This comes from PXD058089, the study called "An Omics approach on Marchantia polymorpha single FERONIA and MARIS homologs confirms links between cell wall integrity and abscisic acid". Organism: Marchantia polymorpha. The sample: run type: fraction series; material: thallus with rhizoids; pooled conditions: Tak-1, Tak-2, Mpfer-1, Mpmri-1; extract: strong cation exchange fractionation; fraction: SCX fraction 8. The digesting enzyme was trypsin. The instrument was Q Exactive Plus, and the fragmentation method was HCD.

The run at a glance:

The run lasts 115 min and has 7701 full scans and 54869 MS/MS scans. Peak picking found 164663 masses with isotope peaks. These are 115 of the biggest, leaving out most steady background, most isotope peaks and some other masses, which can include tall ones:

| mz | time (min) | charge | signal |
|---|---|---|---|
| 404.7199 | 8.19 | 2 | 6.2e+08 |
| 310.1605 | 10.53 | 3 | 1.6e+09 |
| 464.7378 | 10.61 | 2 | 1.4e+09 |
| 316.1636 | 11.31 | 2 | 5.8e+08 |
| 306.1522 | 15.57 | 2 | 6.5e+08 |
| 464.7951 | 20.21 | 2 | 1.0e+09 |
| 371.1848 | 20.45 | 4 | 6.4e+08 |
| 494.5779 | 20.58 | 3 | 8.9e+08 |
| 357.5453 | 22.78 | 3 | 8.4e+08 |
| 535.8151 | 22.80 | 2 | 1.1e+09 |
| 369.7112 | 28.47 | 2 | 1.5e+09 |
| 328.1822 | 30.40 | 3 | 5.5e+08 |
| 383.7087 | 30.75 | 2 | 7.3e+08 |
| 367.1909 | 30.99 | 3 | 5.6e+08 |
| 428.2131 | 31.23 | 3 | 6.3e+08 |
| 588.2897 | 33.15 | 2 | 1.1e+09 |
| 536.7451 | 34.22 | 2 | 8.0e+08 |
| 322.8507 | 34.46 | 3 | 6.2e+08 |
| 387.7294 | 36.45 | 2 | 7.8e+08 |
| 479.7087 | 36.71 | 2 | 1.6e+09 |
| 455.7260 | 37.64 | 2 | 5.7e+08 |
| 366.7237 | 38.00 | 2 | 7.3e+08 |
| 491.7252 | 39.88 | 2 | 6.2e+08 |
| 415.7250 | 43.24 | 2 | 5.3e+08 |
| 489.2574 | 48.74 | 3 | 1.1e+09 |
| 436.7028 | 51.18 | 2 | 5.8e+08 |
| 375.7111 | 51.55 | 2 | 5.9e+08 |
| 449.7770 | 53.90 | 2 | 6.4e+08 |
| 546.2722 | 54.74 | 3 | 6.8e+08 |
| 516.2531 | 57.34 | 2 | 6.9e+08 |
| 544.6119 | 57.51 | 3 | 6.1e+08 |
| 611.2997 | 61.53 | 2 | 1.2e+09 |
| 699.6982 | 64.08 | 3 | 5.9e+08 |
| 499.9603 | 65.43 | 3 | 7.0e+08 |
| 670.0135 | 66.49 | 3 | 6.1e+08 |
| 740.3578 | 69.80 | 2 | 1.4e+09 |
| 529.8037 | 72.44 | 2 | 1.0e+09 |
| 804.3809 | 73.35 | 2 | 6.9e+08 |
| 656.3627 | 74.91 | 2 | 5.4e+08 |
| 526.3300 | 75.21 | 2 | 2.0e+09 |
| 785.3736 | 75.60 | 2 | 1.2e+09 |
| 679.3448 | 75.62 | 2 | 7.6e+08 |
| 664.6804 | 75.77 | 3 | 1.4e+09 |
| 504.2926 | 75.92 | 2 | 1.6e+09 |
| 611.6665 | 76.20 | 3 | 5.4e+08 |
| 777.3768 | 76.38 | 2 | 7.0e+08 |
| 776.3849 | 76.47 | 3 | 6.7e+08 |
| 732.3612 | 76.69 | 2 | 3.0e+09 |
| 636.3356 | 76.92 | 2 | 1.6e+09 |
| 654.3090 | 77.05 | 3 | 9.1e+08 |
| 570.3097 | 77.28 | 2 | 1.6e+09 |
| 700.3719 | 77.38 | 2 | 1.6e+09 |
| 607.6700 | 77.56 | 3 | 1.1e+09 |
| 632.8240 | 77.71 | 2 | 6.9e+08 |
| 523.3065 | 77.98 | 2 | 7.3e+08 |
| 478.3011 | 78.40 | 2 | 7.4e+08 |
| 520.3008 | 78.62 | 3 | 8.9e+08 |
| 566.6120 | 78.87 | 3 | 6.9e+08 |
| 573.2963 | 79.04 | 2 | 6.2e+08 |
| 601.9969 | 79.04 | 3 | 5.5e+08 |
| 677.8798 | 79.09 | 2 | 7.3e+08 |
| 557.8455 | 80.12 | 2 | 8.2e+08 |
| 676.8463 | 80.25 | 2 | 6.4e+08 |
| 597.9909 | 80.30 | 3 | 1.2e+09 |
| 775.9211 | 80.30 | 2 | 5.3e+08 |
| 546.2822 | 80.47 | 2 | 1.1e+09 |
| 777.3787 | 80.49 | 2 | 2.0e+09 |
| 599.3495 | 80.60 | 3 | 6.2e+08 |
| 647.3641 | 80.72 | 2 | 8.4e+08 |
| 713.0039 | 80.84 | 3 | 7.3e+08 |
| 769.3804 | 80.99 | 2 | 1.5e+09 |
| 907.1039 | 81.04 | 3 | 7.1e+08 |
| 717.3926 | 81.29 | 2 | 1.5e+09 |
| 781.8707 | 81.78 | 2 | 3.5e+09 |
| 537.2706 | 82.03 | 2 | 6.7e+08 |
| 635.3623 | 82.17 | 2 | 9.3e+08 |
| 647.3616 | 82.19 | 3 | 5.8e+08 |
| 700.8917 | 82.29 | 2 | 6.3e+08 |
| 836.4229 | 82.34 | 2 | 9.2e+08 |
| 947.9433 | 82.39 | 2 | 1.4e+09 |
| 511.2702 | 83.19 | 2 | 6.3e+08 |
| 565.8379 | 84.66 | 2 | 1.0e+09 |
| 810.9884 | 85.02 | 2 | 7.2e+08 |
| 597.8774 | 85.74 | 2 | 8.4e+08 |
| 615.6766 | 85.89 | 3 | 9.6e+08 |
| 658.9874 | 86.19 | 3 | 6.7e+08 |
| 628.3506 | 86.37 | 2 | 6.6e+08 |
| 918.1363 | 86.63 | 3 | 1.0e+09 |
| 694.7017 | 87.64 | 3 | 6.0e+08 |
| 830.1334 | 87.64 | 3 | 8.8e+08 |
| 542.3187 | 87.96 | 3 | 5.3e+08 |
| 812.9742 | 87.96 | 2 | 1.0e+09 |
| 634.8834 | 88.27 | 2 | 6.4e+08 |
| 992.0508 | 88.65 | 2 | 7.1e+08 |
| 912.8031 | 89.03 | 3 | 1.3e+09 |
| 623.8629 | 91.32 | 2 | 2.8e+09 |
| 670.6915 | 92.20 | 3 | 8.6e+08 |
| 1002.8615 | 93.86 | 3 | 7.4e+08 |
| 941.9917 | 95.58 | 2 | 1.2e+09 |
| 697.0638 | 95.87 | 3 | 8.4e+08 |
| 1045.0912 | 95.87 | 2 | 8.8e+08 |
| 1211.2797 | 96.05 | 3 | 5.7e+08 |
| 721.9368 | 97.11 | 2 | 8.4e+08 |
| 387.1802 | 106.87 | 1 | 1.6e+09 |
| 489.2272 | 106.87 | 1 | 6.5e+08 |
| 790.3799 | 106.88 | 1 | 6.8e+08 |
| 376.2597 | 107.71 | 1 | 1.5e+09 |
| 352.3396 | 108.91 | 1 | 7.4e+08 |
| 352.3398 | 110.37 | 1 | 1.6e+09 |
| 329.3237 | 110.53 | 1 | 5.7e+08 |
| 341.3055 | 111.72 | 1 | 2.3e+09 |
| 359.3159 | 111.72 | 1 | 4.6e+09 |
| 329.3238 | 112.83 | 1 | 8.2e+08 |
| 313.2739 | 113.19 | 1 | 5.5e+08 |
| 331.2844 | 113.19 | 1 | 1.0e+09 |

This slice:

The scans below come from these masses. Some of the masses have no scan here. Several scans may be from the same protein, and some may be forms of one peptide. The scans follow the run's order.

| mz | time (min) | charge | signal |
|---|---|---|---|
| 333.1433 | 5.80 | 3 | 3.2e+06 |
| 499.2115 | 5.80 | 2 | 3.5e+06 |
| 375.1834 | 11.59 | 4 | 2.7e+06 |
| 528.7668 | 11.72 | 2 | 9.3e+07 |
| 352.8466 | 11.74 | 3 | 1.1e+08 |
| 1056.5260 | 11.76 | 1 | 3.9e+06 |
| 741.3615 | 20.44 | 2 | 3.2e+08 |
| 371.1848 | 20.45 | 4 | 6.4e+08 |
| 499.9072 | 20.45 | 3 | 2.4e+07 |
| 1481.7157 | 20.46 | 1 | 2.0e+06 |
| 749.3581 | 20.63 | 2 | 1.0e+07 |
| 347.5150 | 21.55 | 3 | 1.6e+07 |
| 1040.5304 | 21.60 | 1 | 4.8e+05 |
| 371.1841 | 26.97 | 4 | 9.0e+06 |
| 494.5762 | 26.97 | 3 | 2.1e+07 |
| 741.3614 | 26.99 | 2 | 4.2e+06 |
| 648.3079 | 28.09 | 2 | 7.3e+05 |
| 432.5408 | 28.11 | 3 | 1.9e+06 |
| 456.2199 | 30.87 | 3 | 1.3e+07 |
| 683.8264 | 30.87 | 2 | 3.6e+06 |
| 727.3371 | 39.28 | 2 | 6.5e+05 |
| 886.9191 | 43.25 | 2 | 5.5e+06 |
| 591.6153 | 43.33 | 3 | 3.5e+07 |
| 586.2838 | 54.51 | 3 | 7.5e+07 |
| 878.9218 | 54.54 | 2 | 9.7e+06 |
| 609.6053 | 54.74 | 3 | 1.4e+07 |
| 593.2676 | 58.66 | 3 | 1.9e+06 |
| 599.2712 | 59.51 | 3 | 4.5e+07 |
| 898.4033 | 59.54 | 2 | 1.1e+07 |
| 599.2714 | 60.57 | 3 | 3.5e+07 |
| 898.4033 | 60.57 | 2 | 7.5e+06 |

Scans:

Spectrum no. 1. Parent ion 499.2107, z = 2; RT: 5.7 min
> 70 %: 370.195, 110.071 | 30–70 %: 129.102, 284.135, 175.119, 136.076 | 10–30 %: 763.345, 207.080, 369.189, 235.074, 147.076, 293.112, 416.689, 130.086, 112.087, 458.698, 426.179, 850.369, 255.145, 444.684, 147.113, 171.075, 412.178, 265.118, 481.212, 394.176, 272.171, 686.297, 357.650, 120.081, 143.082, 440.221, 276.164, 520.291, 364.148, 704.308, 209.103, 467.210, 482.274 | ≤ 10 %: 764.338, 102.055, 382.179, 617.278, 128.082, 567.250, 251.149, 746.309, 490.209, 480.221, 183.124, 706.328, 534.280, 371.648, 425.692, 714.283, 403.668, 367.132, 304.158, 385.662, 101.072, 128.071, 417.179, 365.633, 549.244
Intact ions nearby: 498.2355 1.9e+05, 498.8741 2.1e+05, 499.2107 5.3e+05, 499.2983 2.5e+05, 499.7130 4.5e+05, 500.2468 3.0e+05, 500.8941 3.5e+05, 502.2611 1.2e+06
Leading candidate: M[+15.9949]SGGDHIHAG
Reliability: very high
Also possible: nothing close
Source protein: Ribulose bisphosphate carboxylase large chain (rbcL, P06292)
Assignments: 147.076 -> y2; 284.135 -> y3; 534.280 -> y5; 706.328 -> y7; 763.345 -> y8; 382.179 -> y8^2+; 850.369 -> y9; 425.692 -> y9^2+; 235.074 -> b2; 714.283 -> b7; 357.650 -> b7^2+; 426.179 -> b8^2+; 416.689 -> y9-H2O^2+; 171.075 -> b2-CH4SO; 417.179 -> b8-H2O^2+; 207.080 -> a2; 686.297 -> a7; 467.210 -> parent-CH4SO^2+; 490.209 -> parent-H2O^2+; 110.071 -> Imm-H

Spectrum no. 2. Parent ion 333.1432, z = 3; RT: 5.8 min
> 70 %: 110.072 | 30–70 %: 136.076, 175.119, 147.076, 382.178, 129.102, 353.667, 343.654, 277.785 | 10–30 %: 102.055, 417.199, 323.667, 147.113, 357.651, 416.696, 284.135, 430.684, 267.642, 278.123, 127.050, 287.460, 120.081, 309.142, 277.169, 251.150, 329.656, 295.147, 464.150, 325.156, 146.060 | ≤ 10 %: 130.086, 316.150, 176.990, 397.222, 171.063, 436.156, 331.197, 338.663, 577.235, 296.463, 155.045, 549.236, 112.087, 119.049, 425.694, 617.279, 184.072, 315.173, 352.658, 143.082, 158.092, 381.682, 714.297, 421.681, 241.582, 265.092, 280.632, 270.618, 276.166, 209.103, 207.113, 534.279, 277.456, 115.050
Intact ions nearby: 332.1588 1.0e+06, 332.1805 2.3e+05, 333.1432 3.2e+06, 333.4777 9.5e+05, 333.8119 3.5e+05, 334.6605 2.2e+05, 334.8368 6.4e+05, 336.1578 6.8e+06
Same neutral mass as scan 1, in a different charge state and at about the same time. Shared peaks include scan 1's b7^2+, y2, y3, y5, y8^2+ and y9^2+.
Leading candidate: M[+15.9949]SGGDHIHAG
Reliability: very high
Also possible: nothing close
Source protein: Ribulose bisphosphate carboxylase large chain (rbcL, P06292)
Assignments: 147.076 -> y2; 284.135 -> y3; 397.222 -> y4; 534.279 -> y5; 267.642 -> y5^2+; 325.156 -> y6^2+; 353.667 -> y7^2+; 382.178 -> y8^2+; 425.694 -> y9^2+; 464.150 -> b5; 357.651 -> b7^2+; 316.150 -> y6-H2O^2+; 110.072 -> Imm-H

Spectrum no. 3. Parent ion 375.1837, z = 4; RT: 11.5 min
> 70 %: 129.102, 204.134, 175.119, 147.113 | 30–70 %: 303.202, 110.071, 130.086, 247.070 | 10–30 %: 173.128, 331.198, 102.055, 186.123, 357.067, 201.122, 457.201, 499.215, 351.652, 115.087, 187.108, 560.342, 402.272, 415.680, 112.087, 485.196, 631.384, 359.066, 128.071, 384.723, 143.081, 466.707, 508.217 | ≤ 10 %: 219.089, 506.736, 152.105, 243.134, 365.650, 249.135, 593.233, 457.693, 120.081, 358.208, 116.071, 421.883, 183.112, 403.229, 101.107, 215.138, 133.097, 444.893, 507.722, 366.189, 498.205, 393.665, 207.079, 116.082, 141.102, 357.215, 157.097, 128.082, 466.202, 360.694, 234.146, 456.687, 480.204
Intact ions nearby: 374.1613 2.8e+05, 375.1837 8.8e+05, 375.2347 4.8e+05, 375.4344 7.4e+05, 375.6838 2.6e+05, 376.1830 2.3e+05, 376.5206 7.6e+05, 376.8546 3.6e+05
Leading candidate: M[+15.9949]SGGDH[+15.9949]IHAGTVVGK
Reliability: low
Also possible: M[+15.9949]SGGDHIH[+15.9949]AGTVVGK - very low
Localization is not certain.
Source protein: Ribulose bisphosphate carboxylase large chain (rbcL, P06292), if the peptide is right
Assignments (best match): 147.113 -> y1; 204.134 -> y2; 303.202 -> y3; 152.105 -> y3^2+; 402.272 -> y4; 560.342 -> y6; 631.384 -> y7; 384.723 -> y8^2+; 421.883 -> y13^3+; 365.650 -> b7^2+; 498.205 -> b10^2+; 129.102 -> y1-H2O; 130.086 -> y1-NH3; 186.123 -> y2-H2O; 187.108 -> y2-NH3; 207.079 -> a2; 357.215 -> internal-GTVV; 101.107 -> Imm-K; 110.071 -> Imm-H

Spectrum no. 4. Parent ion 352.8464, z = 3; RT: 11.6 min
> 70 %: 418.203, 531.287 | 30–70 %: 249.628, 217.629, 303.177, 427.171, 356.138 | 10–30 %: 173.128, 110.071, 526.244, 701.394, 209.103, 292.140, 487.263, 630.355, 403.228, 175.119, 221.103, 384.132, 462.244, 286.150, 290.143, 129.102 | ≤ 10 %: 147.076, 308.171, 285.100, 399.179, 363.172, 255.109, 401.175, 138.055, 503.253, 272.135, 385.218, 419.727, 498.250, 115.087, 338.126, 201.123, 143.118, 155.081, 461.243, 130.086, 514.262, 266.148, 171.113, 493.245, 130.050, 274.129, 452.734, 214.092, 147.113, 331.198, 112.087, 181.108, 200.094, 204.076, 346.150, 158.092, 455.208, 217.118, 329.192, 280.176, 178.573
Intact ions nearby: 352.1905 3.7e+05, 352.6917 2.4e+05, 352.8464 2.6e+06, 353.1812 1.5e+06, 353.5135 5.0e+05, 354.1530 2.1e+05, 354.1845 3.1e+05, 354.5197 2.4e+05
Leading candidate: AM[+15.9949]HAVIDRQ
Reliability: high
Also possible: nothing close
Source protein: Ribulose bisphosphate carboxylase large chain (rbcL, P06292)
Assignments: 147.076 -> y1; 303.177 -> y2; 418.203 -> y3; 531.287 -> y4; 266.148 -> y4^2+; 630.355 -> y5; 701.394 -> y6; 419.727 -> y7^2+; 493.245 -> y8^2+; 356.138 -> b3; 178.573 -> b3^2+; 427.171 -> b4; 214.092 -> b4^2+; 526.244 -> b5; 130.050 -> y1-NH3; 286.150 -> y2-NH3; 401.175 -> y3-NH3; 514.262 -> y4-NH3; 155.081 -> b2-CH4SO; 292.140 -> b3-CH4SO; 338.126 -> b3-H2O; 462.244 -> b5-CH4SO; 399.179 -> a4; 498.250 -> a5; 143.118 -> internal-AV-CO; 171.113 -> internal-AV; 181.108 -> internal-HA-CO; 209.103 -> internal-HA; 272.135 -> internal-DR; 285.100 -> internal-M[+15.9949]H; 308.171 -> internal-HAV; 385.218 -> internal-IDR; 455.208 -> internal-M[+15.9949]HAV; 110.071 -> Imm-H; 112.087 -> Imm-R-NH3

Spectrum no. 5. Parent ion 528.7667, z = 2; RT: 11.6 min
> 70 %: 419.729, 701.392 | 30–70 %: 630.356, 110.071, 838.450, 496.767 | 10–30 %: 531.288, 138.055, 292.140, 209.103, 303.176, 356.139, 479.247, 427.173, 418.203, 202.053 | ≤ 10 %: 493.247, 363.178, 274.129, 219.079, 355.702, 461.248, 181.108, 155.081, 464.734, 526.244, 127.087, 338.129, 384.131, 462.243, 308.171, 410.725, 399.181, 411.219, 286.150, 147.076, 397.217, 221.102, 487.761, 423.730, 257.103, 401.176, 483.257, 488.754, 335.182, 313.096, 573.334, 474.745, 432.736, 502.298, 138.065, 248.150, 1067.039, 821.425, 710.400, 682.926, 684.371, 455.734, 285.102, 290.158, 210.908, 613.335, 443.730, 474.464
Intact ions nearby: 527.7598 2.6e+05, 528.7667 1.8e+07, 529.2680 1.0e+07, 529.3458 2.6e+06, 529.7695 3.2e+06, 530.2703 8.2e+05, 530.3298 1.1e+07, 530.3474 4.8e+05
The same neutral mass as scan 4, in a different charge state and at about the same time. The peaks in common include that scan's y1, y2, y3, y4, y5, y6, y7^2+ and y8^2+.
Leading candidate: AM[+15.9949]HAVIDRQ
Reliability: very high
Also possible: nothing close
Source protein: Ribulose bisphosphate carboxylase large chain (rbcL, P06292)
Assignments: 147.076 -> y1; 303.176 -> y2; 418.203 -> y3; 531.288 -> y4; 630.356 -> y5; 701.392 -> y6; 838.450 -> y7; 419.729 -> y7^2+; 493.247 -> y8^2+; 219.079 -> b2; 356.139 -> b3; 427.173 -> b4; 526.244 -> b5; 455.734 -> b8^2+; 286.150 -> y2-NH3; 401.176 -> y3-NH3; 613.335 -> y5-NH3; 684.371 -> y6-NH3; 821.425 -> y7-NH3; 410.725 -> y7-H2O^2+; 411.219 -> y7-NH3^2+; 461.248 -> y8-CH4SO^2+; 155.081 -> b2-CH4SO; 292.140 -> b3-CH4SO; 338.129 -> b3-H2O; 363.178 -> b4-CH4SO; 462.243 -> b5-CH4SO; 399.181 -> a4; 496.767 -> parent-CH4SO^2+; 181.108 -> internal-HA-CO; 209.103 -> internal-HA; 285.102 -> internal-M[+15.9949]H; 308.171 -> internal-HAV; 110.071 -> Imm-H

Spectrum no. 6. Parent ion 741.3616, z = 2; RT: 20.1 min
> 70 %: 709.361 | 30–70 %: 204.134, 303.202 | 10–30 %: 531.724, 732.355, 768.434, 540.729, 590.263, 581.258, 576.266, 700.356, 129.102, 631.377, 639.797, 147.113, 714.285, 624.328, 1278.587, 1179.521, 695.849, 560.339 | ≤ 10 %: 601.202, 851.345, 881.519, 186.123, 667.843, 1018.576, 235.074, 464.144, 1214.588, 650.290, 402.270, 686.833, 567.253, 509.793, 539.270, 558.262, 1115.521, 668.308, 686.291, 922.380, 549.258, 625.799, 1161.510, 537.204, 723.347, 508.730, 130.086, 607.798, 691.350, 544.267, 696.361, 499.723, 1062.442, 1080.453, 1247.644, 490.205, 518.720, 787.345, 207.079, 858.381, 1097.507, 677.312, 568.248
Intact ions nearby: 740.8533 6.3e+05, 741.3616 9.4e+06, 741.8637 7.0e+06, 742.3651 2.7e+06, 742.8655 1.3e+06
Against scan 2, the neutral mass is about 484.30 Da heavier. Recurring here: that scan's b5. Shifted by that mass, divided by the ion's charge: that scan's y2 to 631.377 (y7 here), y3 to 768.434 (y8 here), y4 to 881.519 (y9 here), y5 to 1018.576 (y10 here), y5^2+ to 509.793 (y10^2+ here).
Leading candidate: M[+15.9949]SGGDHIHAGTVVGK
Reliability: very high
Also possible: nothing close
Source protein: Ribulose bisphosphate carboxylase large chain (rbcL, P06292)
Assignments: 147.113 -> y1; 204.134 -> y2; 303.202 -> y3; 402.270 -> y4; 560.339 -> y6; 631.377 -> y7; 768.434 -> y8; 881.519 -> y9; 1018.576 -> y10; 509.793 -> y10^2+; 1247.644 -> y13; 624.328 -> y13^2+; 667.843 -> y14^2+; 235.074 -> b2; 464.144 -> b5; 601.202 -> b6; 714.285 -> b7; 851.345 -> b8; 922.380 -> b9; 490.205 -> b10^2+; 1080.453 -> b11; 540.729 -> b11^2+; 1179.521 -> b12; 590.263 -> b12^2+; 1278.587 -> b13; 639.797 -> b13^2+; 668.308 -> b14^2+; 129.102 -> y1-H2O; 130.086 -> y1-NH3; 186.123 -> y2-H2O; 537.204 -> b6-CH4SO; 650.290 -> b7-CH4SO; 787.345 -> b8-CH4SO; 858.381 -> b9-CH4SO; 1062.442 -> b11-H2O; 531.724 -> b11-H2O^2+; 1115.521 -> b12-CH4SO; 1161.510 -> b12-H2O; 581.258 -> b12-H2O^2+; 1214.588 -> b13-CH4SO; 207.079 -> a2; 686.291 -> a7; 709.361 -> parent-CH4SO^2+; 732.355 -> parent-H2O^2+

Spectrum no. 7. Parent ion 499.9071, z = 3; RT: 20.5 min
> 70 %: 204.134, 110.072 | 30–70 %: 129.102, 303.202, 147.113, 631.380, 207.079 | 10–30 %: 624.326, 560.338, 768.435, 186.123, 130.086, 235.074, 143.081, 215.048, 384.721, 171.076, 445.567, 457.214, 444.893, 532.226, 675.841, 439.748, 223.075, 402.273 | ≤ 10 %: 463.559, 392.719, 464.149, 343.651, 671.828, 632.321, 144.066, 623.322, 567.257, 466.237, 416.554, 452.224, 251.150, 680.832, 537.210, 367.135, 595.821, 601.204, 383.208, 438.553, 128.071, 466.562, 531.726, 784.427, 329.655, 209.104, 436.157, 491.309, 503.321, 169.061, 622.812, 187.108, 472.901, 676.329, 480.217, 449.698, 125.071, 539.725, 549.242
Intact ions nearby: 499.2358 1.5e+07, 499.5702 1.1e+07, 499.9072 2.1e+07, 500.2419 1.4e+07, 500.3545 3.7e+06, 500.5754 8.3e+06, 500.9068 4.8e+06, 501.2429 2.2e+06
Leading candidate: M[+15.9949]SGGDH[+15.9949]IHAGTVVGK
Reliability: very low
Also possible: M[+15.9949]SGGDHIH[+15.9949]AGTVVGK - very low
Localization is not certain.
Source protein: Ribulose bisphosphate carboxylase large chain (rbcL, P06292), if the peptide is right
Assignments (best match): 147.113 -> y1; 204.134 -> y2; 303.202 -> y3; 402.273 -> y4; 503.321 -> y5; 560.338 -> y6; 631.380 -> y7; 768.435 -> y8; 384.721 -> y8^2+; 632.321 -> y13^2+; 675.841 -> y14^2+; 235.074 -> b2; 464.149 -> b5; 129.102 -> y1-H2O; 130.086 -> y1-NH3; 186.123 -> y2-H2O; 187.108 -> y2-NH3; 623.322 -> y13-H2O^2+; 171.076 -> b2-CH4SO; 539.725 -> b11-H2O^2+; 207.079 -> a2; 209.104 -> internal-HA; 251.150 -> internal-IH; 110.072 -> Imm-H

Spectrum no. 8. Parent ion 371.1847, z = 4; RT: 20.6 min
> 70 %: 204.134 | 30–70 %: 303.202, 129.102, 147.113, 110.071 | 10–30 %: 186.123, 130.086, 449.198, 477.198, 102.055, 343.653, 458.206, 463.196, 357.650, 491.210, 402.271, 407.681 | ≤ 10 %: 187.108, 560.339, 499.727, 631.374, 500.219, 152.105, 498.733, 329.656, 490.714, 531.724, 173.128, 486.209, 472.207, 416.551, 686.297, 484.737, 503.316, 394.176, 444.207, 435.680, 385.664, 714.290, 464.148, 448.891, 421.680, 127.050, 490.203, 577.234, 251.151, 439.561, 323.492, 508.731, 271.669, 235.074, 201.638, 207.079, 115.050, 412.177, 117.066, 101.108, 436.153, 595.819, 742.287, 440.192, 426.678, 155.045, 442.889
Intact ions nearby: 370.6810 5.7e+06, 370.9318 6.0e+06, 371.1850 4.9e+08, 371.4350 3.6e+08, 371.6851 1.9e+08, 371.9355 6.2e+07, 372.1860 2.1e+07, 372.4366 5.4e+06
Same neutral mass as scan 6, at another charge. Recurring here: that scan's b7, b10^2+, y1, y2, y3, y4, y6 and y7.
Leading candidate: M[+15.9949]SGGDHIHAGTVVGK
Reliability: very high
Also possible: nothing close
Source protein: Ribulose bisphosphate carboxylase large chain (rbcL, P06292)
Assignments: 147.113 -> y1; 204.134 -> y2; 303.202 -> y3; 152.105 -> y3^2+; 402.271 -> y4; 201.638 -> y4^2+; 503.316 -> y5; 560.339 -> y6; 631.374 -> y7; 595.819 -> y12^2+; 416.551 -> y13^3+; 235.074 -> b2; 464.148 -> b5; 714.290 -> b7; 357.650 -> b7^2+; 490.203 -> b10^2+; 129.102 -> y1-H2O; 130.086 -> y1-NH3; 186.123 -> y2-H2O; 187.108 -> y2-NH3; 271.669 -> y6-H2O^2+; 531.724 -> b11-H2O^2+; 207.079 -> a2; 115.050 -> internal-GG; 251.151 -> internal-HI; 101.108 -> Imm-K; 110.071 -> Imm-H

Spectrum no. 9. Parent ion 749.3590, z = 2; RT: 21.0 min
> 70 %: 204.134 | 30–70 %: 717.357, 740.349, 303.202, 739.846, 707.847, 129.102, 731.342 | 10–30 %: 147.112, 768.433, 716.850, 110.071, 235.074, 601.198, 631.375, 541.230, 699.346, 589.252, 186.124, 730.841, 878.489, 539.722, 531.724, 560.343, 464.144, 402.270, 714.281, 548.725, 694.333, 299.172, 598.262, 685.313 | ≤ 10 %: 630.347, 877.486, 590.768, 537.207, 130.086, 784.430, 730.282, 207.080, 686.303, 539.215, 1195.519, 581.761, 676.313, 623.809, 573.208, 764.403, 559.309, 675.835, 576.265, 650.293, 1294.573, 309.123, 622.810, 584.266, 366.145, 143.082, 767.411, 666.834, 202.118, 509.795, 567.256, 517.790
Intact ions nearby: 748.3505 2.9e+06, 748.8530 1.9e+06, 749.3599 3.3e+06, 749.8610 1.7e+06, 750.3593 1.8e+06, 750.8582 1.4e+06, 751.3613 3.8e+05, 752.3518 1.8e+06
Leading candidate: M[+15.9949]SGGDHIH[+15.9949]AGTVVGK
Reliability: low
Also possible: M[+15.9949]SGGDH[+15.9949]IHAGTVVGK - very low
Localization is not certain.
Source protein: Ribulose bisphosphate carboxylase large chain (rbcL, P06292), if the peptide is right
Assignments (best match): 147.112 -> y1; 204.134 -> y2; 303.202 -> y3; 402.270 -> y4; 560.343 -> y6; 631.375 -> y7; 784.430 -> y8; 517.790 -> y10^2+; 675.835 -> y14^2+; 235.074 -> b2; 464.144 -> b5; 601.198 -> b6; 714.281 -> b7; 548.725 -> b11^2+; 1195.519 -> b12; 598.262 -> b12^2+; 1294.573 -> b13; 676.313 -> b14^2+; 129.102 -> y1-H2O; 130.086 -> y1-NH3; 186.124 -> y2-H2O; 767.411 -> y8-NH3; 623.809 -> y13-NH3^2+; 666.834 -> y14-H2O^2+; 537.207 -> b6-CH4SO; 650.293 -> b7-CH4SO; 539.722 -> b11-H2O^2+; 589.252 -> b12-H2O^2+; 207.080 -> a2; 573.208 -> a6; 717.357 -> parent-CH4SO^2+; 740.349 -> parent-H2O^2+; 110.071 -> Imm-H

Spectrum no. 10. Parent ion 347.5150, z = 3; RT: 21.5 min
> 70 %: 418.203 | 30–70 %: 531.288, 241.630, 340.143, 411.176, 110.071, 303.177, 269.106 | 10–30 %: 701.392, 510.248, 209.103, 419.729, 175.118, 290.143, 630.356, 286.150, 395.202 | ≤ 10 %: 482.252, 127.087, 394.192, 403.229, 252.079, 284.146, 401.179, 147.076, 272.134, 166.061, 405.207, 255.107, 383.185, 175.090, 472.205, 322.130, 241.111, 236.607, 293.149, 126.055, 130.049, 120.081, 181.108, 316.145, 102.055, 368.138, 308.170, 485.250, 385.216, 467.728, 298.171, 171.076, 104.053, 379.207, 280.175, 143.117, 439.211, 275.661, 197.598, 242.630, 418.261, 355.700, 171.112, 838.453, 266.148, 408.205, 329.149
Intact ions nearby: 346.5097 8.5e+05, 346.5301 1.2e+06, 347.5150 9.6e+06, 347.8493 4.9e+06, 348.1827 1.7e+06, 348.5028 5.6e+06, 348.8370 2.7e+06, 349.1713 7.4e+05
Compared with scan 4, this peptide measures about 15.99 Da lighter. Shared peaks include scan 4's y1, y2, y3, y4, y4^2+, y5, y6 and y7^2+. Moved by the same mass, divided by the ion's charge: scan 4's b3 to 340.143, b4 to 411.176, b5 to 510.248, y8^2+ to 485.250.
Leading candidate: AMHAVIDRQ
Reliability: very high
Also possible: nothing close
Source protein: Ribulose bisphosphate carboxylase large chain (rbcL, P06292)
Assignments: 147.076 -> y1; 303.177 -> y2; 418.203 -> y3; 531.288 -> y4; 266.148 -> y4^2+; 630.356 -> y5; 701.392 -> y6; 838.453 -> y7; 419.729 -> y7^2+; 485.250 -> y8^2+; 340.143 -> b3; 411.176 -> b4; 510.248 -> b5; 130.049 -> y1-NH3; 286.150 -> y2-NH3; 401.179 -> y3-NH3; 322.130 -> b3-H2O; 175.090 -> a2; 383.185 -> a4; 482.252 -> a5; 143.117 -> internal-AV-CO; 171.112 -> internal-AV; 181.108 -> internal-HA-CO; 209.103 -> internal-HA; 241.111 -> internal-MH-CO; 269.106 -> internal-MH; 272.134 -> internal-DR; 308.170 -> internal-HAV; 385.216 -> internal-IDR; 439.211 -> internal-MHAV; 104.053 -> Imm-M; 110.071 -> Imm-H

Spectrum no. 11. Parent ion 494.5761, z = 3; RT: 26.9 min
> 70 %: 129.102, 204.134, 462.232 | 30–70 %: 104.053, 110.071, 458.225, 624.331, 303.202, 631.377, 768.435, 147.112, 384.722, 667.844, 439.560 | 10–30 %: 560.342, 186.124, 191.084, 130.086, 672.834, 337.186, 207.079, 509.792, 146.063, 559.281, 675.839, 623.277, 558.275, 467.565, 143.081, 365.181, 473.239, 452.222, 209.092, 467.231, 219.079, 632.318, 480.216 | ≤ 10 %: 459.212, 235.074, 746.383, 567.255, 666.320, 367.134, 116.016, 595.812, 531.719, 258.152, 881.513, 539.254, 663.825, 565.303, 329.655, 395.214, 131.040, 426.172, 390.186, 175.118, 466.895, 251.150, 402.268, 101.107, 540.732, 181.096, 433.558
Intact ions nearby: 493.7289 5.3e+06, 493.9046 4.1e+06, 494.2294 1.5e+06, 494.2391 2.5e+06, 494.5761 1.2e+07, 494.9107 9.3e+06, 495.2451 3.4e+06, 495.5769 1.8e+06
The same neutral mass as scan 6, in a different charge state, but 7 min later. Shared peaks include scan 6's y4, y6, y7, y8, y9, y10^2+, y13^2+ and y14^2+.
Leading candidate: M[+15.9949]SGGDHIHAGTVVGK
Reliability: very high
Also possible: nothing close
Source protein: Ribulose bisphosphate carboxylase large chain (rbcL, P06292)
Assignments: 147.112 -> y1; 204.134 -> y2; 303.202 -> y3; 402.268 -> y4; 560.342 -> y6; 631.377 -> y7; 768.435 -> y8; 384.722 -> y8^2+; 881.513 -> y9; 509.792 -> y10^2+; 595.812 -> y12^2+; 624.331 -> y13^2+; 667.844 -> y14^2+; 235.074 -> b2; 426.172 -> b8^2+; 540.732 -> b11^2+; 129.102 -> y1-H2O; 130.086 -> y1-NH3; 186.124 -> y2-H2O; 531.719 -> b11-H2O^2+; 207.079 -> a2; 251.150 -> internal-HI; 367.134 -> internal-GGDH; 101.107 -> Imm-K; 104.053 -> Imm-M; 110.071 -> Imm-H

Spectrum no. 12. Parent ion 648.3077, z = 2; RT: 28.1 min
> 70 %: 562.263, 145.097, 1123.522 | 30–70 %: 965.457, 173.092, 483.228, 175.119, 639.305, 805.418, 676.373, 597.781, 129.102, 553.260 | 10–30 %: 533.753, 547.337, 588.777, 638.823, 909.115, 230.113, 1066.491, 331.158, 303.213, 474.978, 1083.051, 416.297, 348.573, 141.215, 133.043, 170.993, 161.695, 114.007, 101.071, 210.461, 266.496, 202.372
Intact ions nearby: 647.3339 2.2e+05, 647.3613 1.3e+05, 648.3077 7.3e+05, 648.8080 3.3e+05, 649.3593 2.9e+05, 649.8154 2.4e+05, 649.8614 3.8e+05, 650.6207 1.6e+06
Leading candidate: TAGTC[+57.0215]EEMLKR
Reliability: very high
Also possible: nothing close
Source protein: Ribulose bisphosphate carboxylase large chain (rbcL, P06292)
Assignments: 175.119 -> y1; 303.213 -> y2; 416.297 -> y3; 547.337 -> y4; 676.373 -> y5; 805.418 -> y6; 965.457 -> y7; 483.228 -> y7^2+; 1066.491 -> y8; 533.753 -> y8^2+; 1123.522 -> y9; 562.263 -> y9^2+; 597.781 -> y10^2+; 173.092 -> b2; 230.113 -> b3; 331.158 -> b4; 553.260 -> y9-H2O^2+; 588.777 -> y10-H2O^2+; 145.097 -> a2; 639.305 -> parent-H2O^2+; 133.043 -> Imm-C(cam)

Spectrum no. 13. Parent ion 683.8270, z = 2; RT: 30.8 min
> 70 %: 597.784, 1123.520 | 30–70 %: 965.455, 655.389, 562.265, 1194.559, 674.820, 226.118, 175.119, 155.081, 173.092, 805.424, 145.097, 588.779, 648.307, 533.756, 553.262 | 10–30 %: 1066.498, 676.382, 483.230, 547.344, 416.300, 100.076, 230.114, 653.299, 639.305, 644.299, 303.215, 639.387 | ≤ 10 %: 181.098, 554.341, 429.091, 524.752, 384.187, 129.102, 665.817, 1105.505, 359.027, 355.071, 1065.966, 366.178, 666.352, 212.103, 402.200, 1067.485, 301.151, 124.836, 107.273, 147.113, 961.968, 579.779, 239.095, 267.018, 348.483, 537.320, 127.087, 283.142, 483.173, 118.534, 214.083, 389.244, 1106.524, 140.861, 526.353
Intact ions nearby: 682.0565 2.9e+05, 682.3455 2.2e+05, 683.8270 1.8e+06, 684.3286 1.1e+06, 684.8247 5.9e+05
Against scan 12, the neutral mass is about 71.04 Da heavier. Shared peaks include scan 12's y6, y7, y7^2+, y8, y8^2+, y9, y9^2+ and y10^2+. Moved by the same mass: that scan's b3 to 301.151 (b4 here), b4 to 402.200 (b5 here).
Leading candidate: ATAGTC[+57.0215]EEMLKR
Reliability: very high
Also possible: nothing close
Source protein: Ribulose bisphosphate carboxylase large chain (rbcL, P06292)
Assignments: 175.119 -> y1; 303.215 -> y2; 416.300 -> y3; 547.344 -> y4; 676.382 -> y5; 805.424 -> y6; 965.455 -> y7; 483.230 -> y7^2+; 1066.498 -> y8; 533.756 -> y8^2+; 1123.520 -> y9; 562.265 -> y9^2+; 1194.559 -> y10; 597.784 -> y10^2+; 648.307 -> y11^2+; 173.092 -> b2; 301.151 -> b4; 402.200 -> b5; 524.752 -> y8-H2O^2+; 1105.505 -> y9-H2O; 553.262 -> y9-H2O^2+; 588.779 -> y10-H2O^2+; 639.305 -> y11-H2O^2+; 155.081 -> b2-H2O; 226.118 -> b3-H2O; 283.142 -> b4-H2O; 384.187 -> b5-H2O; 145.097 -> a2; 674.820 -> parent-H2O^2+; 212.103 -> internal-TAG-H2O; 230.114 -> internal-TAG

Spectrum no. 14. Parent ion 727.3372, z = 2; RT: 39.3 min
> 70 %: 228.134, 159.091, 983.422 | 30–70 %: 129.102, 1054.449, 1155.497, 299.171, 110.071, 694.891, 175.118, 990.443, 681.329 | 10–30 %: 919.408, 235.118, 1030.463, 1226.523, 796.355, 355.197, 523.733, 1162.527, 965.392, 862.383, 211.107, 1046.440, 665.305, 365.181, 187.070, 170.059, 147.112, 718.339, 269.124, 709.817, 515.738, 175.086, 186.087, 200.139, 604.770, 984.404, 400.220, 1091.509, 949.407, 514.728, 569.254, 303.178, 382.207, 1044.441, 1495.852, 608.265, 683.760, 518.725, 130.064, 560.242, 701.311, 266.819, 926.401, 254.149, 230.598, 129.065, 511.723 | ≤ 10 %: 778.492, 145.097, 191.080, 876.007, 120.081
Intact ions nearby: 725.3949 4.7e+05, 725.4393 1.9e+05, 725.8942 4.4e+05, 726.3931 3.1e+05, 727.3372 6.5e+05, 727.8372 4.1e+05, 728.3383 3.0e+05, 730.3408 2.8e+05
Leading candidate: LNATAGTC[+57.0215]EEM[+15.9949]LK
Reliability: very high
Also possible: nothing close
Source protein: Ribulose bisphosphate carboxylase large chain (rbcL, P06292)
Assignments: 147.112 -> y1; 665.305 -> y5; 926.401 -> y7; 983.422 -> y8; 1054.449 -> y9; 1155.497 -> y10; 1226.523 -> y11; 228.134 -> b2; 299.171 -> b3; 400.220 -> b4; 129.102 -> y1-H2O; 965.392 -> y8-H2O; 518.725 -> y9-H2O^2+; 569.254 -> y10-H2O^2+; 604.770 -> y11-H2O^2+; 211.107 -> b2-NH3; 382.207 -> b4-H2O; 200.139 -> a2; 718.339 -> parent-H2O^2+

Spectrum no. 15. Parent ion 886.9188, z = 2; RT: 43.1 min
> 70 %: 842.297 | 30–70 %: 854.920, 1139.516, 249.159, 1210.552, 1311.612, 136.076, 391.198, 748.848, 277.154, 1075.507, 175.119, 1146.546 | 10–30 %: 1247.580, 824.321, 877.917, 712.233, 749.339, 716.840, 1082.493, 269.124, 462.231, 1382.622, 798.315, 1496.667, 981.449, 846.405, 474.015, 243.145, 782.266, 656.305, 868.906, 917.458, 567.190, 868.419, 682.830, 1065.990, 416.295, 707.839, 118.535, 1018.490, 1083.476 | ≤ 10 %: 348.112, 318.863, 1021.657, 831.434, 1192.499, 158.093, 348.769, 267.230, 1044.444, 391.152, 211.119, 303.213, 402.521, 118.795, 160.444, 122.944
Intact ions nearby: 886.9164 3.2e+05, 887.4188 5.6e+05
Compared with scan 13, the neutral mass is about 406.18 Da heavier. Recurring here: scan 13's y1, y2 and y3.
Leading candidate: YLNATAGTC[+57.0215]EEM[+15.9949]LKR
Reliability: very high
Also possible: nothing close
Source protein: Ribulose bisphosphate carboxylase large chain (rbcL, P06292)
Assignments: 175.119 -> y1; 303.213 -> y2; 416.295 -> y3; 981.449 -> y7; 1082.493 -> y8; 1139.516 -> y9; 1210.552 -> y10; 1311.612 -> y11; 656.305 -> y11^2+; 1382.622 -> y12; 1496.667 -> y13; 748.848 -> y13^2+; 277.154 -> b2; 391.198 -> b3; 462.231 -> b4; 158.093 -> y1-NH3; 1018.490 -> y8-CH4SO; 716.840 -> y13-CH4SO^2+; 1192.499 -> b11-H2O; 249.159 -> a2; 854.920 -> parent-CH4SO^2+; 877.917 -> parent-H2O^2+; 136.076 -> Imm-Y

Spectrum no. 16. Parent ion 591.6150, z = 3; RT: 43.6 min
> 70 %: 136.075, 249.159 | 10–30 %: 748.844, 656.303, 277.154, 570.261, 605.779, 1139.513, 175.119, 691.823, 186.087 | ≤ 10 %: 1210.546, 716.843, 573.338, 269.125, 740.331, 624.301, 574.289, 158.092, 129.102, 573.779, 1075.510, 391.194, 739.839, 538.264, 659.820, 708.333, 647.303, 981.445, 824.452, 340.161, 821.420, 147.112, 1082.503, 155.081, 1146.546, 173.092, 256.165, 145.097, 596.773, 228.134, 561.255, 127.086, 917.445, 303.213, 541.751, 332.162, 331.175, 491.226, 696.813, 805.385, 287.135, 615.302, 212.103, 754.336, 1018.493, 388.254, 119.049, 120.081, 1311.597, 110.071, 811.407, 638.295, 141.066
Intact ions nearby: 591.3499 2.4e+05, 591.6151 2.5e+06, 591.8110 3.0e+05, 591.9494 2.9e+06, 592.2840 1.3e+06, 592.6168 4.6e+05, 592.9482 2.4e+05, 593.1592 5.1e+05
The same neutral mass as scan 15, at another charge and at about the same time. Recurring here: scan 15's y2, y7, y8, y9, y10, y11, y11^2+ and y13^2+.
Leading candidate: YLNATAGTC[+57.0215]EEM[+15.9949]LKR
Reliability: very high
Also possible: nothing close
Source protein: Ribulose bisphosphate carboxylase large chain (rbcL, P06292)
Assignments: 175.119 -> y1; 303.213 -> y2; 821.420 -> y6; 981.445 -> y7; 491.226 -> y7^2+; 1082.503 -> y8; 541.751 -> y8^2+; 1139.513 -> y9; 570.261 -> y9^2+; 1210.546 -> y10; 605.779 -> y10^2+; 1311.597 -> y11; 656.303 -> y11^2+; 691.823 -> y12^2+; 748.844 -> y13^2+; 805.385 -> y14^2+; 277.154 -> b2; 391.194 -> b3; 158.092 -> y1-NH3; 917.445 -> y7-CH4SO; 1018.493 -> y8-CH4SO; 1075.510 -> y9-CH4SO; 538.264 -> y9-CH4SO^2+; 561.255 -> y9-H2O^2+; 1146.546 -> y10-CH4SO; 573.779 -> y10-CH4SO^2+; 596.773 -> y10-H2O^2+; 624.301 -> y11-CH4SO^2+; 647.303 -> y11-H2O^2+; 659.820 -> y12-CH4SO^2+; 716.843 -> y13-CH4SO^2+; 739.839 -> y13-H2O^2+; 740.331 -> y13-NH3^2+; 249.159 -> a2; 145.097 -> internal-AT-CO; 155.081 -> internal-AT-H2O; 173.092 -> internal-AT; 186.087 -> internal-NA; 228.134 -> internal-LN; 269.125 -> internal-NAT-H2O; 287.135 -> internal-NAT; 136.075 -> Imm-Y

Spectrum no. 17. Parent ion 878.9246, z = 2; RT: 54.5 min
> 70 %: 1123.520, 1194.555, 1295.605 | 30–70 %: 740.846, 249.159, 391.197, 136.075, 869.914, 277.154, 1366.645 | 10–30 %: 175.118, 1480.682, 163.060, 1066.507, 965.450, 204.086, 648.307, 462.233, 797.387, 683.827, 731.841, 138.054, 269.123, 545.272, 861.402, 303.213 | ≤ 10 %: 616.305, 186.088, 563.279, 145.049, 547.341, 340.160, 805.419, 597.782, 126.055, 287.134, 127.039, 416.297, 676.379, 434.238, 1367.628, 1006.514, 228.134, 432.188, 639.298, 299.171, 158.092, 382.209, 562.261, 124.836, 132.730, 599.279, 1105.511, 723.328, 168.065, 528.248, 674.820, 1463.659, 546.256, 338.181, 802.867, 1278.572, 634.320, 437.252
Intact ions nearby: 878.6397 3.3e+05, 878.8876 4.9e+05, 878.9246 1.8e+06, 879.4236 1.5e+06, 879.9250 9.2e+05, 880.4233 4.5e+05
Compared with scan 15, this peptide measures about 15.99 Da lighter. The peaks in common include that scan's b2, b3, b4, y1, y2 and y3. Moved by the same mass: that scan's y7 to 965.450, y8 to 1066.507, y9 to 1123.520, y10 to 1194.555, y11 to 1295.605.
Leading candidate: YLNATAGTC[+57.0215]EEMLKR
Reliability: very high
Also possible: nothing close
Source protein: Ribulose bisphosphate carboxylase large chain (rbcL, P06292)
Assignments: 175.118 -> y1; 303.213 -> y2; 416.297 -> y3; 547.341 -> y4; 676.379 -> y5; 805.419 -> y6; 965.450 -> y7; 1066.507 -> y8; 1123.520 -> y9; 562.261 -> y9^2+; 1194.555 -> y10; 597.782 -> y10^2+; 1295.605 -> y11; 648.307 -> y11^2+; 1366.645 -> y12; 683.827 -> y12^2+; 1480.682 -> y13; 740.846 -> y13^2+; 797.387 -> y14^2+; 277.154 -> b2; 391.197 -> b3; 462.233 -> b4; 563.279 -> b5; 634.320 -> b6; 158.092 -> y1-NH3; 1105.511 -> y9-H2O; 1278.572 -> y11-NH3; 639.298 -> y11-H2O^2+; 674.820 -> y12-H2O^2+; 1463.659 -> y13-NH3; 731.841 -> y13-H2O^2+; 545.272 -> b5-H2O; 546.256 -> b5-NH3; 616.305 -> b6-H2O; 249.159 -> a2; 434.238 -> a4; 869.914 -> parent-H2O^2+; 186.088 -> internal-NA; 228.134 -> internal-LN; 269.123 -> internal-NAT-H2O; 287.134 -> internal-NAT; 299.171 -> internal-LNA; 136.075 -> Imm-Y

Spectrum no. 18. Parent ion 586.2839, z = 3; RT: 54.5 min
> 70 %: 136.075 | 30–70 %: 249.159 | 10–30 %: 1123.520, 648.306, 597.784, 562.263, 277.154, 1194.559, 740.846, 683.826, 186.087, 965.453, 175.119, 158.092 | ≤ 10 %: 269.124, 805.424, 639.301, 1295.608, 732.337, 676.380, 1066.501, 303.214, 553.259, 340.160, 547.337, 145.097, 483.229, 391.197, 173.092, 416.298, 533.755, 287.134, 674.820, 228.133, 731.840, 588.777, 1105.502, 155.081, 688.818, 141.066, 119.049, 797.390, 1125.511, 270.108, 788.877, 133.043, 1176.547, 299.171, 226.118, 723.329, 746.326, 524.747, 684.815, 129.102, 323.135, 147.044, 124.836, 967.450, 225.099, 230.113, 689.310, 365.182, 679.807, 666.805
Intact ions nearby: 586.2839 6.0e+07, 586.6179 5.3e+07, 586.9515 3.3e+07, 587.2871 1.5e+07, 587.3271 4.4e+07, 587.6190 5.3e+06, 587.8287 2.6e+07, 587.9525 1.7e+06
Same neutral mass as scan 17, at another charge and at about the same time. Shared peaks include that scan's y9^2+, y10, y10^2+, y11, y11^2+, y12^2+, y13^2+ and y14^2+.
Leading candidate: YLNATAGTC[+57.0215]EEMLKR
Reliability: very high
Also possible: nothing close
Source protein: Ribulose bisphosphate carboxylase large chain (rbcL, P06292)
Assignments: 175.119 -> y1; 303.214 -> y2; 416.298 -> y3; 547.337 -> y4; 676.380 -> y5; 805.424 -> y6; 965.453 -> y7; 483.229 -> y7^2+; 1066.501 -> y8; 533.755 -> y8^2+; 1123.520 -> y9; 562.263 -> y9^2+; 1194.559 -> y10; 597.784 -> y10^2+; 1295.608 -> y11; 648.306 -> y11^2+; 683.826 -> y12^2+; 740.846 -> y13^2+; 797.390 -> y14^2+; 277.154 -> b2; 391.197 -> b3; 158.092 -> y1-NH3; 524.747 -> y8-H2O^2+; 1105.502 -> y9-H2O; 553.259 -> y9-H2O^2+; 1176.547 -> y10-H2O; 588.777 -> y10-H2O^2+; 639.301 -> y11-H2O^2+; 674.820 -> y12-H2O^2+; 731.840 -> y13-H2O^2+; 732.337 -> y13-NH3^2+; 788.877 -> y14-NH3^2+; 249.159 -> a2; 145.097 -> internal-AT-CO; 155.081 -> internal-AT-H2O; 173.092 -> internal-AT; 186.087 -> internal-NA; 228.133 -> internal-LN; 230.113 -> internal-TAG; 269.124 -> internal-NAT-H2O; 287.134 -> internal-NAT; 299.171 -> internal-LNA; 133.043 -> Imm-C(cam); 136.075 -> Imm-Y

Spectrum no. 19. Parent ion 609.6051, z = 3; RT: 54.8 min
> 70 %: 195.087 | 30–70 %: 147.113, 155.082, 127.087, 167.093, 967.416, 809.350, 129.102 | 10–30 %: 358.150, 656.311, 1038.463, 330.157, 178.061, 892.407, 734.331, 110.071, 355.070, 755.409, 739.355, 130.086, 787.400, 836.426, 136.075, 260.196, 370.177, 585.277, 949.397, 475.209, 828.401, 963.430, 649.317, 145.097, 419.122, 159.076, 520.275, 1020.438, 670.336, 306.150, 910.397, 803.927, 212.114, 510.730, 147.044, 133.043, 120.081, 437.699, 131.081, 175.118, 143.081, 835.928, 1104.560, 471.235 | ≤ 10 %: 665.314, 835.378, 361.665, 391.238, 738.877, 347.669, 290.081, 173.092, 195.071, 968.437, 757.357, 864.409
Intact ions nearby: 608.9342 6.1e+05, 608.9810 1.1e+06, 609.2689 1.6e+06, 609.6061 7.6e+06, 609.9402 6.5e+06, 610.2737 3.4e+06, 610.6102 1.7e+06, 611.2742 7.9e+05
Leading candidate: unidentified

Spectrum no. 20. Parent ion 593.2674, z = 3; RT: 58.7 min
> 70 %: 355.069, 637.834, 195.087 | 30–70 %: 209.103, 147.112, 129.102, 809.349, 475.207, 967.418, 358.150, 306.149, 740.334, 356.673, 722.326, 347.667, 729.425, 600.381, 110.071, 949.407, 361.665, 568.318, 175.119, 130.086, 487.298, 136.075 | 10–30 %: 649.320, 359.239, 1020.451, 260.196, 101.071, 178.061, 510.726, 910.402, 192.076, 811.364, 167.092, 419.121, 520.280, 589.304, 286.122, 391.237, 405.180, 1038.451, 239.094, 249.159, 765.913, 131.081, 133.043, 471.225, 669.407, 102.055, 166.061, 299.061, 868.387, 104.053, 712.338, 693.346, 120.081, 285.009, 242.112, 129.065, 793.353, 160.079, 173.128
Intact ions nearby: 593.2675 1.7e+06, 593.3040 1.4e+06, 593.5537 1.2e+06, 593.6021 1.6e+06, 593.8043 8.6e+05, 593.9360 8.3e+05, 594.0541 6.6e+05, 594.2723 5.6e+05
Leading candidate: GHYLN[-17.0265]ATAGTC[+57.0215]EEMLK
Reliability: moderate
Also possible: nothing close
Source protein: Ribulose bisphosphate carboxylase large chain (rbcL, P06292), if the peptide is right
Assignments: 147.112 -> y1; 260.196 -> y2; 391.237 -> y3; 520.280 -> y4; 649.320 -> y5; 809.349 -> y6; 405.180 -> y6^2+; 910.402 -> y7; 967.418 -> y8; 1038.451 -> y9; 195.087 -> b2; 358.150 -> b3; 740.334 -> b7; 811.364 -> b8; 868.387 -> b9; 129.102 -> y1-H2O; 130.086 -> y1-NH3; 949.407 -> y8-H2O; 475.207 -> y8-H2O^2+; 1020.451 -> y9-H2O; 510.726 -> y9-H2O^2+; 722.326 -> b7-H2O; 361.665 -> b7-H2O^2+; 793.353 -> b8-H2O; 167.092 -> a2; 712.338 -> a7; 101.071 -> internal-AG-CO; 129.065 -> internal-AG; 419.121 -> internal-C[+57.0215]EE; 102.055 -> Imm-E; 104.053 -> Imm-M; 110.071 -> Imm-H; 133.043 -> Imm-C(cam); 136.075 -> Imm-Y

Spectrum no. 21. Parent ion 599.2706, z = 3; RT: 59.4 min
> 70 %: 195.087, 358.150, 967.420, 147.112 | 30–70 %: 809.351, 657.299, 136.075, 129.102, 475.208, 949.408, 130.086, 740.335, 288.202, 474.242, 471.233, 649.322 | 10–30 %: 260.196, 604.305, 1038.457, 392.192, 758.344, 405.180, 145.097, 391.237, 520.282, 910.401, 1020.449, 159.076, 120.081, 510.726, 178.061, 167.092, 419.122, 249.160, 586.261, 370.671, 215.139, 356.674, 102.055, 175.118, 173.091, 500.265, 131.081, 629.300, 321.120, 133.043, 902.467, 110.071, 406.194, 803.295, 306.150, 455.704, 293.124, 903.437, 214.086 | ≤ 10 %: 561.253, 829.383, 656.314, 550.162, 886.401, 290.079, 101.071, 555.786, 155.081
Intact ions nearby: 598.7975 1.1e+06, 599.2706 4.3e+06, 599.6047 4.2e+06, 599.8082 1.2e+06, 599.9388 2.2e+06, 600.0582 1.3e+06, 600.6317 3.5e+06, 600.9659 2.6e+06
Leading candidate: GHYLN[+0.9840]ATAGTC[+57.0215]EEMLK
Reliability: very high
Also possible: nothing close
Source protein: Ribulose bisphosphate carboxylase large chain (rbcL, P06292)
Assignments: 147.112 -> y1; 260.196 -> y2; 391.237 -> y3; 520.282 -> y4; 649.322 -> y5; 809.351 -> y6; 405.180 -> y6^2+; 910.401 -> y7; 455.704 -> y7^2+; 967.420 -> y8; 1038.457 -> y9; 195.087 -> b2; 358.150 -> b3; 471.233 -> b4; 586.261 -> b5; 657.299 -> b6; 758.344 -> b7; 829.383 -> b8; 886.401 -> b9; 129.102 -> y1-H2O; 130.086 -> y1-NH3; 949.408 -> y8-H2O; 475.208 -> y8-H2O^2+; 1020.449 -> y9-H2O; 510.726 -> y9-H2O^2+; 561.253 -> y10-H2O^2+; 740.335 -> b7-H2O; 370.671 -> b7-H2O^2+; 406.194 -> b8-H2O^2+; 167.092 -> a2; 629.300 -> a6; 131.081 -> internal-GT-CO; 145.097 -> internal-AT-CO; 155.081 -> internal-AT-H2O; 159.076 -> internal-GT; 173.091 -> internal-AT; 290.079 -> internal-C[+57.0215]E; 419.122 -> internal-C[+57.0215]EE; 550.162 -> internal-C[+57.0215]EEM; 102.055 -> Imm-E; 110.071 -> Imm-H; 133.043 -> Imm-C(cam); 136.075 -> Imm-Y

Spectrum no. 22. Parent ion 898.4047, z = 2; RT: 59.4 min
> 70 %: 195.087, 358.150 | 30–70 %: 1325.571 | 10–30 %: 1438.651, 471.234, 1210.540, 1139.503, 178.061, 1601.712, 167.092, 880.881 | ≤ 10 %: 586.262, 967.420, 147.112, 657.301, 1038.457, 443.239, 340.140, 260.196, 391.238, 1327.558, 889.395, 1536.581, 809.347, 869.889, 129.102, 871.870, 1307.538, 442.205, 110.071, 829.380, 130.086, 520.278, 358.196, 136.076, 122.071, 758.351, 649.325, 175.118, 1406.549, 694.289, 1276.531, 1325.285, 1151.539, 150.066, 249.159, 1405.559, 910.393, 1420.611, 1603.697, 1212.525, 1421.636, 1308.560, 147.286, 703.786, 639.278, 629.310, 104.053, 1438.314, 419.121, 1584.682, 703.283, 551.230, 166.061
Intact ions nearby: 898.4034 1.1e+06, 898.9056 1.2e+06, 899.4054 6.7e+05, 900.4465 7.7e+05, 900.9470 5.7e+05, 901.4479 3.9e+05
Same neutral mass as scan 21, at another charge and at about the same time. The peaks in common include scan 21's y2, y3, y4, y5, y6, y7, y8 and y9.
Leading candidate: GHYLN[+0.9840]ATAGTC[+57.0215]EEMLK
Reliability: very high
Also possible: nothing close
Source protein: Ribulose bisphosphate carboxylase large chain (rbcL, P06292)
Assignments: 147.112 -> y1; 260.196 -> y2; 391.238 -> y3; 520.278 -> y4; 649.325 -> y5; 809.347 -> y6; 910.393 -> y7; 967.420 -> y8; 1038.457 -> y9; 1139.503 -> y10; 1210.540 -> y11; 1325.571 -> y12; 1438.651 -> y13; 1601.712 -> y14; 869.889 -> y15^2+; 195.087 -> b2; 358.150 -> b3; 471.234 -> b4; 586.262 -> b5; 657.301 -> b6; 758.351 -> b7; 829.380 -> b8; 1276.531 -> b12; 1405.559 -> b13; 703.283 -> b13^2+; 129.102 -> y1-H2O; 130.086 -> y1-NH3; 1421.636 -> y13-NH3; 1584.682 -> y14-NH3; 340.140 -> b3-H2O; 639.278 -> b6-H2O; 694.289 -> b13-H2O^2+; 167.092 -> a2; 443.239 -> a4; 889.395 -> parent-H2O^2+; 419.121 -> internal-C[+57.0215]EE; 104.053 -> Imm-M; 110.071 -> Imm-H; 136.076 -> Imm-Y; 703.786 -> b13^2+ M+1

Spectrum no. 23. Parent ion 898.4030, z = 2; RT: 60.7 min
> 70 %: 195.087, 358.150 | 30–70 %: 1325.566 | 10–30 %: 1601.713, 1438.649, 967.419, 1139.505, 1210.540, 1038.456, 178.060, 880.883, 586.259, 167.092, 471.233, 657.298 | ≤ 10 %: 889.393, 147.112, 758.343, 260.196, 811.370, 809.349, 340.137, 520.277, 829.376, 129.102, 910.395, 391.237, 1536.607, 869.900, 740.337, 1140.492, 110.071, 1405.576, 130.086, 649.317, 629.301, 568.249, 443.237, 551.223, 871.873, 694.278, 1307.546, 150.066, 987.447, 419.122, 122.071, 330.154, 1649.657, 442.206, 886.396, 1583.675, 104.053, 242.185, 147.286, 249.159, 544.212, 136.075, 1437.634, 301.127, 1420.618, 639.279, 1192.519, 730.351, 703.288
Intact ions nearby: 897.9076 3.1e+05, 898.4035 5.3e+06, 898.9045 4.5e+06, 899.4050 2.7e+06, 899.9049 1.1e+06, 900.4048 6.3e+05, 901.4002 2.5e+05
The same neutral mass as scan 21, at another charge. Shared peaks include scan 21's y2, y3, y4, y5, y6, y7, y8 and y9.
Leading candidate: GHYLN[+0.9840]ATAGTC[+57.0215]EEMLK
Reliability: very high
Also possible: nothing close
Source protein: Ribulose bisphosphate carboxylase large chain (rbcL, P06292)
Assignments: 147.112 -> y1; 260.196 -> y2; 391.237 -> y3; 520.277 -> y4; 649.317 -> y5; 809.349 -> y6; 910.395 -> y7; 967.419 -> y8; 1038.456 -> y9; 1139.505 -> y10; 1210.540 -> y11; 1325.566 -> y12; 1438.649 -> y13; 1601.713 -> y14; 195.087 -> b2; 358.150 -> b3; 471.233 -> b4; 586.259 -> b5; 657.298 -> b6; 758.343 -> b7; 829.376 -> b8; 886.396 -> b9; 987.447 -> b10; 1405.576 -> b13; 703.288 -> b13^2+; 1536.607 -> b14; 129.102 -> y1-H2O; 130.086 -> y1-NH3; 242.185 -> y2-H2O; 1192.519 -> y11-H2O; 1307.546 -> y12-H2O; 340.137 -> b3-H2O; 568.249 -> b5-H2O; 639.279 -> b6-H2O; 740.337 -> b7-H2O; 811.370 -> b8-H2O; 694.278 -> b13-H2O^2+; 167.092 -> a2; 330.154 -> a3; 443.237 -> a4; 629.301 -> a6; 730.351 -> a7; 889.393 -> parent-H2O^2+; 301.127 -> internal-HY; 419.122 -> internal-C[+57.0215]EE; 104.053 -> Imm-M; 110.071 -> Imm-H; 136.075 -> Imm-Y

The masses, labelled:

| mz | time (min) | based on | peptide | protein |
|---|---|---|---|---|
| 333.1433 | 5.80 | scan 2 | M[+15.9949]SGGDHIHAG | rbcL |
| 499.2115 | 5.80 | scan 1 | M[+15.9949]SGGDHIHAG | rbcL |
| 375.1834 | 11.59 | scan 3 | M[+15.9949]SGGDH[+15.9949]IHAGTVVGK (uncertain) | rbcL, if the peptide is right |
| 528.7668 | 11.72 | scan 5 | AM[+15.9949]HAVIDRQ | rbcL |
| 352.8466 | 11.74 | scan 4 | AM[+15.9949]HAVIDRQ | rbcL |
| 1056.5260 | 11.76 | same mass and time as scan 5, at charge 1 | AM[+15.9949]HAVIDRQ | rbcL |
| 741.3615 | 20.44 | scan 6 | M[+15.9949]SGGDHIHAGTVVGK | rbcL |
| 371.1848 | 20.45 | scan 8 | M[+15.9949]SGGDHIHAGTVVGK | rbcL |
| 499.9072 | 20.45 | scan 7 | M[+15.9949]SGGDH[+15.9949]IHAGTVVGK (only a guess) | rbcL, if the peptide is right |
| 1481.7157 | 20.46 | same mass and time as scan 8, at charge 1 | M[+15.9949]SGGDHIHAGTVVGK | rbcL |
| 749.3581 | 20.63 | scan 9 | M[+15.9949]SGGDHIH[+15.9949]AGTVVGK (only a guess) | rbcL, if the peptide is right |
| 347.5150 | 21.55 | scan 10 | AMHAVIDRQ | rbcL |
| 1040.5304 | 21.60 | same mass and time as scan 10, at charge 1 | AMHAVIDRQ | rbcL |
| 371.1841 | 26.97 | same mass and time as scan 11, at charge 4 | M[+15.9949]SGGDHIHAGTVVGK | rbcL |
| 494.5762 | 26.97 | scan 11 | M[+15.9949]SGGDHIHAGTVVGK | rbcL |
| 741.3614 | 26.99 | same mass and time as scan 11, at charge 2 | M[+15.9949]SGGDHIHAGTVVGK | rbcL |
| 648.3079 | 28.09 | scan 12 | TAGTC[+57.0215]EEMLKR | rbcL |
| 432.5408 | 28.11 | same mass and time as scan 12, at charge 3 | TAGTC[+57.0215]EEMLKR | rbcL |
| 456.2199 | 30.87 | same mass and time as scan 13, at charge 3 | ATAGTC[+57.0215]EEMLKR | rbcL |
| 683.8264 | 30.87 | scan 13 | ATAGTC[+57.0215]EEMLKR | rbcL |
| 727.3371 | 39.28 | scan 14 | LNATAGTC[+57.0215]EEM[+15.9949]LK | rbcL |
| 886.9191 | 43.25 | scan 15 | YLNATAGTC[+57.0215]EEM[+15.9949]LKR | rbcL |
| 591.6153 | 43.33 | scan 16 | YLNATAGTC[+57.0215]EEM[+15.9949]LKR | rbcL |
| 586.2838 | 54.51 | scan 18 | YLNATAGTC[+57.0215]EEMLKR | rbcL |
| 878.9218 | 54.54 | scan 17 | YLNATAGTC[+57.0215]EEMLKR | rbcL |
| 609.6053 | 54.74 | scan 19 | not assigned | - |
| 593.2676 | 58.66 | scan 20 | GHYLN[-17.0265]ATAGTC[+57.0215]EEMLK (uncertain) | rbcL, if the peptide is right |
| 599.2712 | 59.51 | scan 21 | GHYLN[+0.9840]ATAGTC[+57.0215]EEMLK | rbcL |
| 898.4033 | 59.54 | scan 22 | GHYLN[+0.9840]ATAGTC[+57.0215]EEMLK | rbcL |
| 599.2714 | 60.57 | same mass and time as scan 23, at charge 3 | GHYLN[+0.9840]ATAGTC[+57.0215]EEMLK | rbcL |
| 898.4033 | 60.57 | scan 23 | GHYLN[+0.9840]ATAGTC[+57.0215]EEMLK | rbcL |

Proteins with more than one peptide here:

- Scans 1, 2, 4, 5, 6, 8, 10, 11, 12, 13, 14, 15, 16, 17, 18, 21, 22 and 23: 8 peptides of Ribulose bisphosphate carboxylase large chain (rbcL, P06292). These scans cover residues 237-253, 296-304 and 320-334 of its 475 residues. Scans 3, 7, 9 and 20 may belong here too.